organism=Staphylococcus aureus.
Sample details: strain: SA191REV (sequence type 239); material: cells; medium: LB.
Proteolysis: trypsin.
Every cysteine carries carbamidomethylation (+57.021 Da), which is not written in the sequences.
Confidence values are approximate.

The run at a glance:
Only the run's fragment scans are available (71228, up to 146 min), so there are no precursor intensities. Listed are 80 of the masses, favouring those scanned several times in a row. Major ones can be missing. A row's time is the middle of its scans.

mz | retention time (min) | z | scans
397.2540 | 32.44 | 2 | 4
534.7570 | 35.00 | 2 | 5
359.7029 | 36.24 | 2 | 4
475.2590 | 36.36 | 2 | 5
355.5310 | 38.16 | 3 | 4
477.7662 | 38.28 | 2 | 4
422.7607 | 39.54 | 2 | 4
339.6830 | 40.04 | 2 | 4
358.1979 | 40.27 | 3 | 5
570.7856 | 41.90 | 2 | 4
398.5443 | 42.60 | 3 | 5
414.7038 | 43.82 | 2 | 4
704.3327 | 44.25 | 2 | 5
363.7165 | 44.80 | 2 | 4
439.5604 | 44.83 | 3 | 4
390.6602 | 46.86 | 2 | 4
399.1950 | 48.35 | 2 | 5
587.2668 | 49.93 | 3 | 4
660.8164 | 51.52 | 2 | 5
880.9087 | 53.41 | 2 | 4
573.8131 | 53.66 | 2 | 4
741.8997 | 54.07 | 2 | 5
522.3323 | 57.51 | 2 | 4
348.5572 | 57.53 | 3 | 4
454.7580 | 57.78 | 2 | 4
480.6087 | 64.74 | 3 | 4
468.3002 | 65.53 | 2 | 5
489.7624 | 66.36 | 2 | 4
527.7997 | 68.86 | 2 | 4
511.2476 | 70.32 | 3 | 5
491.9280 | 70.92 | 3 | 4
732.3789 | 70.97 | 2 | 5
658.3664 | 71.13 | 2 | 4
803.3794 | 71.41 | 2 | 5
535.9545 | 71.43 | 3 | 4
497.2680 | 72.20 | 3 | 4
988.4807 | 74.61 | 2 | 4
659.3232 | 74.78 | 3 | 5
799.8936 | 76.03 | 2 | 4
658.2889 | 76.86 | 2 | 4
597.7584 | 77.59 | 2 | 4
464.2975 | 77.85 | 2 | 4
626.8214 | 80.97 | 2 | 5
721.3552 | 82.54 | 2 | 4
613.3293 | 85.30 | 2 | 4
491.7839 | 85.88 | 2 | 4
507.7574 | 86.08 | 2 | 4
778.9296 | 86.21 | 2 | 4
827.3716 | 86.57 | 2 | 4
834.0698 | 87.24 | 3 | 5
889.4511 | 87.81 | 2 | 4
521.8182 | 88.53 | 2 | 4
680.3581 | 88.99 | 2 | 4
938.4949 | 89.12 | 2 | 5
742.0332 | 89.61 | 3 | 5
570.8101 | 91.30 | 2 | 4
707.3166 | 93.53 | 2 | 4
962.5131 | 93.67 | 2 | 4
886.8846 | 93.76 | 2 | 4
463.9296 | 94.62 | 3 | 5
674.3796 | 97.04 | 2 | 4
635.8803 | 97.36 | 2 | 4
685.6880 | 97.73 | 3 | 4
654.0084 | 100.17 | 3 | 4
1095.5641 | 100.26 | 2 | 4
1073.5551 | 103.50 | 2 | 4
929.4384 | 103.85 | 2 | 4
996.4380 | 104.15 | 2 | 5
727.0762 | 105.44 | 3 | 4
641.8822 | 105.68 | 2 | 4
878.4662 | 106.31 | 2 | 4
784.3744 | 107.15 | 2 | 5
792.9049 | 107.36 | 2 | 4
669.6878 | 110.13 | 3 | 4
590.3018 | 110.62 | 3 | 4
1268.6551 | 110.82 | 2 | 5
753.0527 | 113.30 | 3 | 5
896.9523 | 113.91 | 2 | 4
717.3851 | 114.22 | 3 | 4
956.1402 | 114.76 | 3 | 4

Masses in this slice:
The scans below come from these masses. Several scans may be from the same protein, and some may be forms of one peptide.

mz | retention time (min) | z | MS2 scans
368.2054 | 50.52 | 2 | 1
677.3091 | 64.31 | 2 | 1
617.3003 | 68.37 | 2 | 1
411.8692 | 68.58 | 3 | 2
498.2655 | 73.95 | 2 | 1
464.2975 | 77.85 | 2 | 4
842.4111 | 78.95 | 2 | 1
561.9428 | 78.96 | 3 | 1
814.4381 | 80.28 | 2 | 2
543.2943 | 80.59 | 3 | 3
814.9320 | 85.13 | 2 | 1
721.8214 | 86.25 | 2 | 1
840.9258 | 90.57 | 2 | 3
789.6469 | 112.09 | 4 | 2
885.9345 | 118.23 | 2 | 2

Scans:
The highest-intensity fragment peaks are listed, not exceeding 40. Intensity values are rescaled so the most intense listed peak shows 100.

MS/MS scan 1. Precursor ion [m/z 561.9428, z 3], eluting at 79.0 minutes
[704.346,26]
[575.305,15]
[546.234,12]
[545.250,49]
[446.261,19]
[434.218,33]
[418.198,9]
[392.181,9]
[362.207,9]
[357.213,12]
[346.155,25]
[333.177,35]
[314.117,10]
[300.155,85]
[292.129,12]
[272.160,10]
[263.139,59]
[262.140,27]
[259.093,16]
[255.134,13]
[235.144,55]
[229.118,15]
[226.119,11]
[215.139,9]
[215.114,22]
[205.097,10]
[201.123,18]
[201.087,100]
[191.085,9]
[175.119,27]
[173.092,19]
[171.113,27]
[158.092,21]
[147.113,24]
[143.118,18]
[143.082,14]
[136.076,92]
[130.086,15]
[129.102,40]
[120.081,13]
Fragment annotation:
147.113	y1 +K
262.140	y2 +D
333.177	y3 +A
446.261	y4 +I
575.305	y5 +E
704.346	y6 +E
418.198	y7++ +M
357.213	b3 +IKD
129.102	y1-H2O
130.086	y1-NH3
300.155	IAD internal
392.181	DIY internal
136.076	imm Y
Proposed sequence: IKDIYESMEEIADK - 99%
Protein: DUF47 domain-containing protein (ykaA, A0A0D1GNJ9)

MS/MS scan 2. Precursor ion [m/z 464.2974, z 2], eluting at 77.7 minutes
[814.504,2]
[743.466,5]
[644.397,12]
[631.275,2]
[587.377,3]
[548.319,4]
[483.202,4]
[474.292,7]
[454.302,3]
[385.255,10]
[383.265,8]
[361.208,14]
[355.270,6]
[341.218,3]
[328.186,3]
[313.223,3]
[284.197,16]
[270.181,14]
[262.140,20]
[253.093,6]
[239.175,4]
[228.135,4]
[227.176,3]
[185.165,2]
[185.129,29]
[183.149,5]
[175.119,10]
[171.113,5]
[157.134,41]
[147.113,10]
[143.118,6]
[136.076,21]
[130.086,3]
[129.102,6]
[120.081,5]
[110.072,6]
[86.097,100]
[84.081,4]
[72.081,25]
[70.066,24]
Fragment annotation:
147.113	y1 +K
262.140	y2 +D
361.208	y3 +V
474.292	y4 +L
587.377	y5 +L
644.397	y6 +G
743.466	y7 +V
814.504	y8 +A
185.129	b2 +LA
284.197	b3 +V
341.218	b4 +G
454.302	b5 +L
129.102	y1-H2O
130.086	y1-NH3
157.134	a2
313.223	a4
143.118	AV-CO internal
171.113	AV internal
227.176	LL internal
228.135	AVG internal
270.181	VGL internal
328.186	LVD internal
383.265	VGLL internal
72.081	imm V
84.081	imm K-NH3
86.097	imm L/I
Proposed sequence: LAVGLLVDK - 99%
Protein: DUF47 domain-containing protein (ykaA, A0A0D1GNJ9)

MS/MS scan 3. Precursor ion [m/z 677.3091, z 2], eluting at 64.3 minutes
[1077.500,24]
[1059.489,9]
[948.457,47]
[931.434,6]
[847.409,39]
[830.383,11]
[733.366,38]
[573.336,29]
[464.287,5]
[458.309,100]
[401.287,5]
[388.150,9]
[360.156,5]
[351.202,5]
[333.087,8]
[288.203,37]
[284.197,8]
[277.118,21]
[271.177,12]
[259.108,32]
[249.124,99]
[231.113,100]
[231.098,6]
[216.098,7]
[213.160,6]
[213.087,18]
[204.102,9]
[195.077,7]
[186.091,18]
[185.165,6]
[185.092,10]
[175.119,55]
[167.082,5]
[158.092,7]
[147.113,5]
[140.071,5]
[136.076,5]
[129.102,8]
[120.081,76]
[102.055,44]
Fragment annotation:
175.119	y1 +R
288.203	y2 +L
401.287	y3 +I
458.309	y4 +G
573.336	y5 +D
733.366	y6 +C
847.409	y7 +N
948.457	y8 +T
1077.500	y9 +E
277.118	b2 +EF
158.092	y1-NH3
271.177	y2-NH3
830.383	y7-NH3
931.434	y8-NH3
1059.489	y9-H2O
259.108	b2-H2O
388.150	b3-H2O
102.055	a1
249.124	a2
213.087	ET-H2O internal
216.098	TN internal
231.098	ET internal
284.197	GIL internal
333.087	CDG internal
120.081	imm F
Proposed sequence: EFETNCDGILR - 99%
Protein: DUF47 domain-containing protein (ykaA, A0A0D1GNJ9)

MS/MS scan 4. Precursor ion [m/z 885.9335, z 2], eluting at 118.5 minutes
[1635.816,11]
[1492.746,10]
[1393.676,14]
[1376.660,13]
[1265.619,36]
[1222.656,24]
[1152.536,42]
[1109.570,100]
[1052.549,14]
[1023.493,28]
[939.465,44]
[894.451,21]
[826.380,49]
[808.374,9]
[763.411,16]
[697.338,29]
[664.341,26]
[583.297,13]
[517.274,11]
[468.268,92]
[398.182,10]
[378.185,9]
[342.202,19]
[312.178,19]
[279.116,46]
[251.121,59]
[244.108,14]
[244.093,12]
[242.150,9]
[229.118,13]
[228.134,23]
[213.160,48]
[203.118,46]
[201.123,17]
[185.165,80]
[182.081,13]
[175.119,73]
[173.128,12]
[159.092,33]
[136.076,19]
Fragment annotation:
175.119	y1 +R
517.274	y4 +NLD
664.341	y5 +F
763.411	y6 +V
894.451	y7 +M
1023.493	y8 +E
1152.536	y9 +E
1265.619	y10 +L
1393.676	y11 +Q
697.338	y11++
1492.746	y12 +V
279.116	b2 +FM
378.185	b3 +V
1376.660	y11-NH3
251.121	a2
Proposed sequence: FMVQLEEMVFNLDR - 99%
Protein: DUF47 domain-containing protein (ykaA, A0A0D1GNJ9)

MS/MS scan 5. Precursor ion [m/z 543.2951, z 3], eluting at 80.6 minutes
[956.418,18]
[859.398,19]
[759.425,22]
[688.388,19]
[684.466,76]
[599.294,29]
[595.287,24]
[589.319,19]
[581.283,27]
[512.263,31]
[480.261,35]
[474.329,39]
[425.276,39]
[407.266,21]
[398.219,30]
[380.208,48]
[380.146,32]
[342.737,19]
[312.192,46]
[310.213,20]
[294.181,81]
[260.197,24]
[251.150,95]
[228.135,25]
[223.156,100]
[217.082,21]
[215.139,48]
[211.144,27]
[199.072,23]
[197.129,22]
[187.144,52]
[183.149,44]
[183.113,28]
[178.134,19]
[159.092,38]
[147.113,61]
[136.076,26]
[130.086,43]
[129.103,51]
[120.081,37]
Fragment annotation:
147.113	y1 +K
260.197	y2 +I
187.144	y3++ +L
474.329	y4 +T
684.466	y6 +PI
342.737	y6++
251.150	b2 +HI
398.219	b3 +F
512.263	b4 +N
599.294	b5 +S
129.103	y1-H2O
130.086	y1-NH3
380.208	b3-H2O
581.283	b5-H2O
223.156	a2
183.149	PI-CO internal
197.129	IT-H2O internal
199.072	SE-H2O internal
211.144	PI internal
215.139	IT internal
217.082	SE internal
294.181	PIT-H2O internal
312.192	PIT internal
425.276	PITL internal
120.081	imm F
Proposed sequence: HIFNSETDPITLIK - 99%
Protein: DUF47 domain-containing protein (ykaA, A0A0D1GNJ9)

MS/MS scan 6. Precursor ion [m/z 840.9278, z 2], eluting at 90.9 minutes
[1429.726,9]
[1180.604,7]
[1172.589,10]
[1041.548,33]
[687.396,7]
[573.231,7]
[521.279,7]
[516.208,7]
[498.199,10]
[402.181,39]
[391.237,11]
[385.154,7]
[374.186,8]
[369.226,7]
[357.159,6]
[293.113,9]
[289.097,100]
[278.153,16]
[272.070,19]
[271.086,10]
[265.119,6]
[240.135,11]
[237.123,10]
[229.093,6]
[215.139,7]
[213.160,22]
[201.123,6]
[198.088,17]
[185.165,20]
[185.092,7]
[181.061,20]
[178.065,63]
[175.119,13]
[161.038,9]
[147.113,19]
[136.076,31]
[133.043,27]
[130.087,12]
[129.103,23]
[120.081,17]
Fragment annotation:
147.113	y1 +K
278.153	y2 +M
391.237	y3 +I
1180.604	y10
289.097	b2 +CQ
402.181	b3 +I
129.103	y1-H2O
130.087	y1-NH3
271.086	b2-H2O
272.070	b2-NH3
385.154	b3-NH3
133.043	a1
374.186	a3
185.165	IV-CO internal
213.160	IV internal
215.139	TI internal
229.093	NN internal
120.081	imm F
Proposed sequence: CQIVANNFETIIMK - 90%
Protein: DUF47 domain-containing protein (ykaA, A0A0D1GNJ9)

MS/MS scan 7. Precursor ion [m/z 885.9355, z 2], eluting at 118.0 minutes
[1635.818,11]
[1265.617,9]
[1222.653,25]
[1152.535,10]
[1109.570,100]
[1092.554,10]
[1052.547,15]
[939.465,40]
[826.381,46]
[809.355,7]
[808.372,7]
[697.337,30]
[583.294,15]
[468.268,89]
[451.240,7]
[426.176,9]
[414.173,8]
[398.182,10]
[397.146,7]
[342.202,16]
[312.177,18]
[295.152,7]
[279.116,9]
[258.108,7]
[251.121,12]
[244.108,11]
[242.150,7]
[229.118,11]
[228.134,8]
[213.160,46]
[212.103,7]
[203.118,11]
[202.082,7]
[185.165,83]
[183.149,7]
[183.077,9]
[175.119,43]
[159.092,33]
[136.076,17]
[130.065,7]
Same precursor as scan 4 and at about the same time. Shared peaks include scan 4's b2, y1, y9, y10 and y11++.
Fragment annotation:
175.119	y1 +R
1152.535	y9
1265.617	y10 +L
697.337	y11++ +Q
279.116	b2 +FM
251.121	a2
Proposed sequence: FMVQLEEMVFNLDR - 90%
Protein: DUF47 domain-containing protein (ykaA, A0A0D1GNJ9)

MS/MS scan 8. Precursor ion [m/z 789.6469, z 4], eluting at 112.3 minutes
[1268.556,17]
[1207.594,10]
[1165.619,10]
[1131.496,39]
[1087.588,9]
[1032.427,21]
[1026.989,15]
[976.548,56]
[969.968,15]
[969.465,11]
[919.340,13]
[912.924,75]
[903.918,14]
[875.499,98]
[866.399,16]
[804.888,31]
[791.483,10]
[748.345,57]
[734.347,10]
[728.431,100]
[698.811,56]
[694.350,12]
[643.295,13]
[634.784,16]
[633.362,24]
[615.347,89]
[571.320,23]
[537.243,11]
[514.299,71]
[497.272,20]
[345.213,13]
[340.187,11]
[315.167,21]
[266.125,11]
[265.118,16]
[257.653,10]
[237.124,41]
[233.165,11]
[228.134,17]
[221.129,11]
Fragment annotation:
514.299	y4
257.653	y4++
615.347	y5 +T
728.431	y6 +I
875.499	y7 +F
976.548	y8 +T
265.118	b2 +TY
919.340	b8
1032.427	b9 +L
1131.496	b10 +V
1268.556	b11 +H
634.784	b11++
698.811	b12++ +Q
748.345	b13++ +V
804.888	b14++ +I
912.924	b16++ +TD
969.465	b17++ +L
497.272	y4-NH3
1087.588	y9-NH3
903.918	b16-H2O++
237.124	a2
228.134	QV internal
266.125	HQ internal
340.187	PIE internal
969.968	b17++ 13C
Proposed sequence: TYESHGDELVHQVITDLNQTFITPIER - 99%
Protein: DUF47 domain-containing protein (ykaA, A0A0D1GNJ9)

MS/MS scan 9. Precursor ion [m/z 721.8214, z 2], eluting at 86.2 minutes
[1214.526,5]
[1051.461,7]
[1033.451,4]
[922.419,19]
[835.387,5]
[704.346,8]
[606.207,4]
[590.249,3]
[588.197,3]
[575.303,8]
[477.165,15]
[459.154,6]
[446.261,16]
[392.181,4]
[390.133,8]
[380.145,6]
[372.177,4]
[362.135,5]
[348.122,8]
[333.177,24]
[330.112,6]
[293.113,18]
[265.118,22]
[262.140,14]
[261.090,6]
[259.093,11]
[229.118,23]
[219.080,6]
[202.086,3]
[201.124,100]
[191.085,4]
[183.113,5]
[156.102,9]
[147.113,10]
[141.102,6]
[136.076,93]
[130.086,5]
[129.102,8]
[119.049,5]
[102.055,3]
Against scan 1, this peptide measures about 241.18 Da lighter. Recurring here: that scan's y1, y2, y3, y4, y5 and y6.
Fragment annotation:
147.113	y1 +K
262.140	y2 +D
333.177	y3 +A
446.261	y4 +I
575.303	y5 +E
704.346	y6 +E
835.387	y7 +M
922.419	y8 +S
1051.461	y9 +E
1214.526	y10 +Y
229.118	b2 +DI
392.181	b3 +Y
129.102	y1-H2O
130.086	y1-NH3
1033.451	y9-H2O
590.249	b5-H2O
201.124	a2
191.085	SM-CO internal
219.080	SM internal
259.093	EE internal
261.090	ME internal
265.118	YE-CO internal
293.113	YE internal
330.112	ESM-H2O internal
348.122	ESM internal
362.135	YES-H2O internal
372.177	EEI internal
380.145	YES internal
390.133	MEE internal
477.165	ESME internal
102.055	imm E
136.076	imm Y
Proposed sequence: DIYESMEEIADK - 99%
Protein: DUF47 domain-containing protein (ykaA, A0A0D1GNJ9)

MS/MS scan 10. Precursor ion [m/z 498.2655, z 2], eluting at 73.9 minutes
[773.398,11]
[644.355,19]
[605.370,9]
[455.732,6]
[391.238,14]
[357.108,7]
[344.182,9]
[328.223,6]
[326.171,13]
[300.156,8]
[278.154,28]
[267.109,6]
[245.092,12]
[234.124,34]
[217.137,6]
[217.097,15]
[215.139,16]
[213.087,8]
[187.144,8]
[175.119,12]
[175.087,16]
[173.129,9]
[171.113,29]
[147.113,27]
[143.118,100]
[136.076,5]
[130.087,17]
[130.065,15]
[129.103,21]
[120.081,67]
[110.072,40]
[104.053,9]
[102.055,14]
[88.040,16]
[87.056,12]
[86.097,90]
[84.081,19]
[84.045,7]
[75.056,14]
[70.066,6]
Against scan 6, the neutral mass is about 685.32 Da lighter. Recurring here: that scan's y1, y2 and y3.
Fragment annotation:
147.113	y1 +K
278.154	y2 +M
391.238	y3 +I
605.370	y5 +TI
129.103	y1-H2O
130.087	y1-NH3
245.092	b2-NH3
87.056	a1
234.124	a2
187.144	TI-CO internal
215.139	TI internal
326.171	ETI-H2O internal
328.223	TII internal
344.182	ETI internal
84.045	imm E-H2O
84.081	imm K-NH3
86.097	imm L/I
102.055	imm E
104.053	imm M
120.081	imm F
Proposed sequence: NFETIIMK - 98%
Protein: DUF47 domain-containing protein (ykaA, A0A0D1GNJ9)

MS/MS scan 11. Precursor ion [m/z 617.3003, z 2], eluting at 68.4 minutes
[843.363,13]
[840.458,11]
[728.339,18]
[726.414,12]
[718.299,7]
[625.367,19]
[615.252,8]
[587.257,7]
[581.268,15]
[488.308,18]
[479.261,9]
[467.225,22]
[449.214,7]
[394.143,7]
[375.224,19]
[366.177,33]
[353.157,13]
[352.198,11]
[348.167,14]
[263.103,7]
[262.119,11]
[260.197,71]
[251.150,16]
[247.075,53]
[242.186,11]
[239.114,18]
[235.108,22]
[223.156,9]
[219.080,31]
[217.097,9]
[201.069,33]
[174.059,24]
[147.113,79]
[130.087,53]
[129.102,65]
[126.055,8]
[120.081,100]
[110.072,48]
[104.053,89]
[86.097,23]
Fragment annotation:
147.113	y1 +K
260.197	y2 +L
375.224	y3 +D
488.308	y4 +L
625.367	y5 +H
726.414	y6 +T
840.458	y7 +N
247.075	b2 +MD
394.143	b3 +F
129.102	y1-H2O
130.087	y1-NH3
242.186	y2-H2O
219.080	a2
223.156	HL-CO internal
235.108	DF-CO internal
239.114	TH internal
251.150	HL internal
262.119	FN internal
263.103	DF internal
352.198	THL internal
353.157	NTH internal
366.177	HLD internal
467.225	THLD internal
479.261	HLDL internal
86.097	imm L/I
104.053	imm M
110.072	imm H
120.081	imm F
Proposed sequence: MDFNTHLDLK - 99%
Protein: DUF47 domain-containing protein (ykaA, A0A0D1GNJ9)

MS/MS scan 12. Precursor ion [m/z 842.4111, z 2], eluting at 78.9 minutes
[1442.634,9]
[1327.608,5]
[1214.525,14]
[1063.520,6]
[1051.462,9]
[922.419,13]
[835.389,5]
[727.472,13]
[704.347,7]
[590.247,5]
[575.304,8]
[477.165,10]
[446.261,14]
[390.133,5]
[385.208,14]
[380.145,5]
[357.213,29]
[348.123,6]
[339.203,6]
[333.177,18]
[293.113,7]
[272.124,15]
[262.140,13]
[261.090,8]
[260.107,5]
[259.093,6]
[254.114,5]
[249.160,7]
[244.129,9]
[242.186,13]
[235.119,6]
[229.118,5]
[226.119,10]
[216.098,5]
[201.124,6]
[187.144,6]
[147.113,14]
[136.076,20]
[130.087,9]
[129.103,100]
Same neutral mass as scan 1, at another charge and at about the same time. Recurring here: scan 1's b3, y1, y2, y3, y4, y5 and y6.
Fragment annotation:
147.113	y1 +K
262.140	y2 +D
333.177	y3 +A
446.261	y4 +I
575.304	y5 +E
704.347	y6 +E
835.389	y7 +M
922.419	y8 +S
1051.462	y9 +E
1214.525	y10 +Y
1327.608	y11 +I
1442.634	y12 +D
242.186	b2 +IK
357.213	b3 +D
129.103	y1-H2O
130.087	y1-NH3
244.129	y2-H2O
339.203	b3-H2O
201.124	DI-CO internal
229.118	DI internal
259.093	EE internal
261.090	ME internal
293.113	YE internal
348.123	ESM internal
380.145	YES internal
390.133	MEE internal
477.165	ESME internal
136.076	imm Y
Proposed sequence: IKDIYESMEEIADK - 99%
Protein: DUF47 domain-containing protein (ykaA, A0A0D1GNJ9)

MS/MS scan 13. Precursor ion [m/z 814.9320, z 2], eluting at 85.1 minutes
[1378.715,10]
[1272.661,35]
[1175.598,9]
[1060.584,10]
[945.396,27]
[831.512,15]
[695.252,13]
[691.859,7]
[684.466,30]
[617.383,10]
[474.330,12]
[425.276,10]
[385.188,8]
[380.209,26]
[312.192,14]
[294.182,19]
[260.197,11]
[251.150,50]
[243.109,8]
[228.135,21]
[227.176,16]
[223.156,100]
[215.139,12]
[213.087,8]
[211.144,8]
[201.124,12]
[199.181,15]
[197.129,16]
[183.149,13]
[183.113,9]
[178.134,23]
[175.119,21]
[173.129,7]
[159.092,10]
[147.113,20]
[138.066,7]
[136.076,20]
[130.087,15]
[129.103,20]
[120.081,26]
Compared with scan 5, the neutral mass is about 0.99 Da heavier. The peaks in common include that scan's b2, y1, y2, y4 and y6.
Fragment annotation:
147.113	y1 +K
260.197	y2 +I
474.330	y4 +TL
684.466	y6 +PI
1378.715	y12
251.150	b2 +HI
945.396	b8
129.103	y1-H2O
130.087	y1-NH3
380.209	b3-H2O
223.156	a2
183.149	PI-CO internal
197.129	IT-H2O internal
199.181	LI-CO internal
211.144	PI internal
213.087	DP internal
215.139	IT internal
227.176	LI internal
294.182	PIT-H2O internal
312.192	PIT internal
425.276	PITL internal
120.081	imm F
Proposed sequence: HIFN(+0.98)SETDPITLIK - 75%
Protein: DUF47 domain-containing protein (ykaA, A0A0D1GNJ9), if the peptide is right

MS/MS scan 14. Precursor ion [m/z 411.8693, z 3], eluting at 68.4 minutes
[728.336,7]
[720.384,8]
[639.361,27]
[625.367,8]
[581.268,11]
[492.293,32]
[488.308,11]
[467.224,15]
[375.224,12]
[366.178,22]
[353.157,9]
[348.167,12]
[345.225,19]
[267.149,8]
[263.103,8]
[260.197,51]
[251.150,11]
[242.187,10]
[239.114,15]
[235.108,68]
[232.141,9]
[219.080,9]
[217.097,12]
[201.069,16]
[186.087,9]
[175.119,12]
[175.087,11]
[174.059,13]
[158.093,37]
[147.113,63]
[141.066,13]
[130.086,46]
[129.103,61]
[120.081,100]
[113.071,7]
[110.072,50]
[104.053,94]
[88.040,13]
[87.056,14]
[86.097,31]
Same neutral mass as scan 11, in a different charge state and at about the same time. Shared peaks include scan 11's y1, y2, y3, y4 and y5.
Fragment annotation:
147.113	y1 +K
260.197	y2 +L
375.224	y3 +D
488.308	y4 +L
625.367	y5 +H
129.103	y1-H2O
130.086	y1-NH3
242.187	y2-H2O
219.080	a2
235.108	DF-CO internal
239.114	TH internal
251.150	HL internal
263.103	DF internal
353.157	NTH internal
366.178	HLD internal
467.224	THLD internal
86.097	imm L/I
87.056	imm N
88.040	imm D
104.053	imm M
110.072	imm H
120.081	imm F
Proposed sequence: MDFNTHLDLK - 99%
Protein: DUF47 domain-containing protein (ykaA, A0A0D1GNJ9)

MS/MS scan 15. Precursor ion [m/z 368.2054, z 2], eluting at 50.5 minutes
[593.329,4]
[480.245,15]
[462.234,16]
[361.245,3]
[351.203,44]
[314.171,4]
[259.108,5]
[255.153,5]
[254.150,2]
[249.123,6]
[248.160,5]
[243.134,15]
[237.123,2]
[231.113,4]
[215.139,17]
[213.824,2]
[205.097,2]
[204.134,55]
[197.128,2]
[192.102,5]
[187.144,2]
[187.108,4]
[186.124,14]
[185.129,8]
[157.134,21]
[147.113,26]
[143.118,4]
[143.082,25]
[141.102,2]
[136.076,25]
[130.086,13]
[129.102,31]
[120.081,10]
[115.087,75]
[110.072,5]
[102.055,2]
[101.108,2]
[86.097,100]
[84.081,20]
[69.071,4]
Fragment annotation:
147.113	y1 +K
204.134	y2 +G
351.203	y3 +F
480.245	y4 +E
593.329	y5 +I
143.082	b2 +AA
129.102	y1-H2O
130.086	y1-NH3
186.124	y2-H2O
187.108	y2-NH3
462.234	y4-H2O
115.087	a2
157.134	AI-CO internal
185.129	AI internal
205.097	FG internal
215.139	IE-CO internal
243.134	IE internal
314.171	AIE internal
84.081	imm K-NH3
86.097	imm L/I
101.108	imm K
102.055	imm E
120.081	imm F
Proposed sequence: AAIEFGK - 99%
Protein: DUF47 domain-containing protein (ykaA, A0A0D1GNJ9)

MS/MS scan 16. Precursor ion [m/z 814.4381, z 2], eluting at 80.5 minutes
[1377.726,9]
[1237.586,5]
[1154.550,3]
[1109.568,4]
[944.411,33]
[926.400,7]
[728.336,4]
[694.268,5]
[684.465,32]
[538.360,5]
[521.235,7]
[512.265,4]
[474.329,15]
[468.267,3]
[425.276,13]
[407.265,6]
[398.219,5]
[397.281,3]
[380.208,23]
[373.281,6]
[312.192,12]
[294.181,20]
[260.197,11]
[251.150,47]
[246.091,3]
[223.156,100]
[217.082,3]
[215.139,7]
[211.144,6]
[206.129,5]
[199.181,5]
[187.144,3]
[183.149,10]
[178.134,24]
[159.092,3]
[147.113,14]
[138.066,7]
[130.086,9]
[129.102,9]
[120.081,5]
The same neutral mass as scan 5, at another charge and at about the same time. The peaks in common include scan 5's b2, b3, b4, y1, y2, y4 and y6.
Fragment annotation:
147.113	y1 +K
260.197	y2 +I
373.281	y3 +L
474.329	y4 +T
684.465	y6 +PI
1377.726	y12
251.150	b2 +HI
398.219	b3 +F
512.265	b4 +N
728.336	b6 +SE
944.411	b8 +TD
521.235	b9++ +P
1154.550	b10 +I
129.102	y1-H2O
130.086	y1-NH3
380.208	b3-H2O
926.400	b8-H2O
1237.586	b11-H2O
223.156	a2
183.149	PI-CO internal
187.144	IT-CO internal
211.144	PI internal
215.139	IT internal
217.082	SE internal
294.181	PIT-H2O internal
312.192	PIT internal
425.276	PITL internal
538.360	PITLI internal
120.081	imm F
Proposed sequence: HIFNSETDPITLIK - 99%
Protein: DUF47 domain-containing protein (ykaA, A0A0D1GNJ9)

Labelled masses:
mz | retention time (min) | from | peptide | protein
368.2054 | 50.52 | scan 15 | AAIEFGK | ykaA
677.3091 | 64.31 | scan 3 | EFETNCDGILR | ykaA
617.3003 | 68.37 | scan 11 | MDFNTHLDLK | ykaA
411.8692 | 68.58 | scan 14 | MDFNTHLDLK | ykaA
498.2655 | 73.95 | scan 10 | NFETIIMK | ykaA
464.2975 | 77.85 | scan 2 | LAVGLLVDK | ykaA
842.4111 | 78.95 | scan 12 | IKDIYESMEEIADK | ykaA
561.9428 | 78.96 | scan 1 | IKDIYESMEEIADK | ykaA
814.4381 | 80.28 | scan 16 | HIFNSETDPITLIK | ykaA
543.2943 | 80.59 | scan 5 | HIFNSETDPITLIK | ykaA
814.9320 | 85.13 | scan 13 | HIFN(+0.98)SETDPITLIK (uncertain) | ykaA, if the peptide is right
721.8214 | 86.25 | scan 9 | DIYESMEEIADK | ykaA
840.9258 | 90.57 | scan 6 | CQIVANNFETIIMK | ykaA
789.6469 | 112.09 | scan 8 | TYESHGDELVHQVITDLNQTFITPIER | ykaA
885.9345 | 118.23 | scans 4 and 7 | FMVQLEEMVFNLDR | ykaA

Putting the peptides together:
- Scans 1, 2, 3, 4, 5, 6, 7, 8, 9, 10, 11, 12, 14, 15 and 16: 11 peptides of DUF47 domain-containing protein (ykaA, A0A0D1GNJ9). These scans cover residues 9-39, 47-73, 125-133, 147-157 and 162-203 of its 205 residues. Scan 13 may belong here too.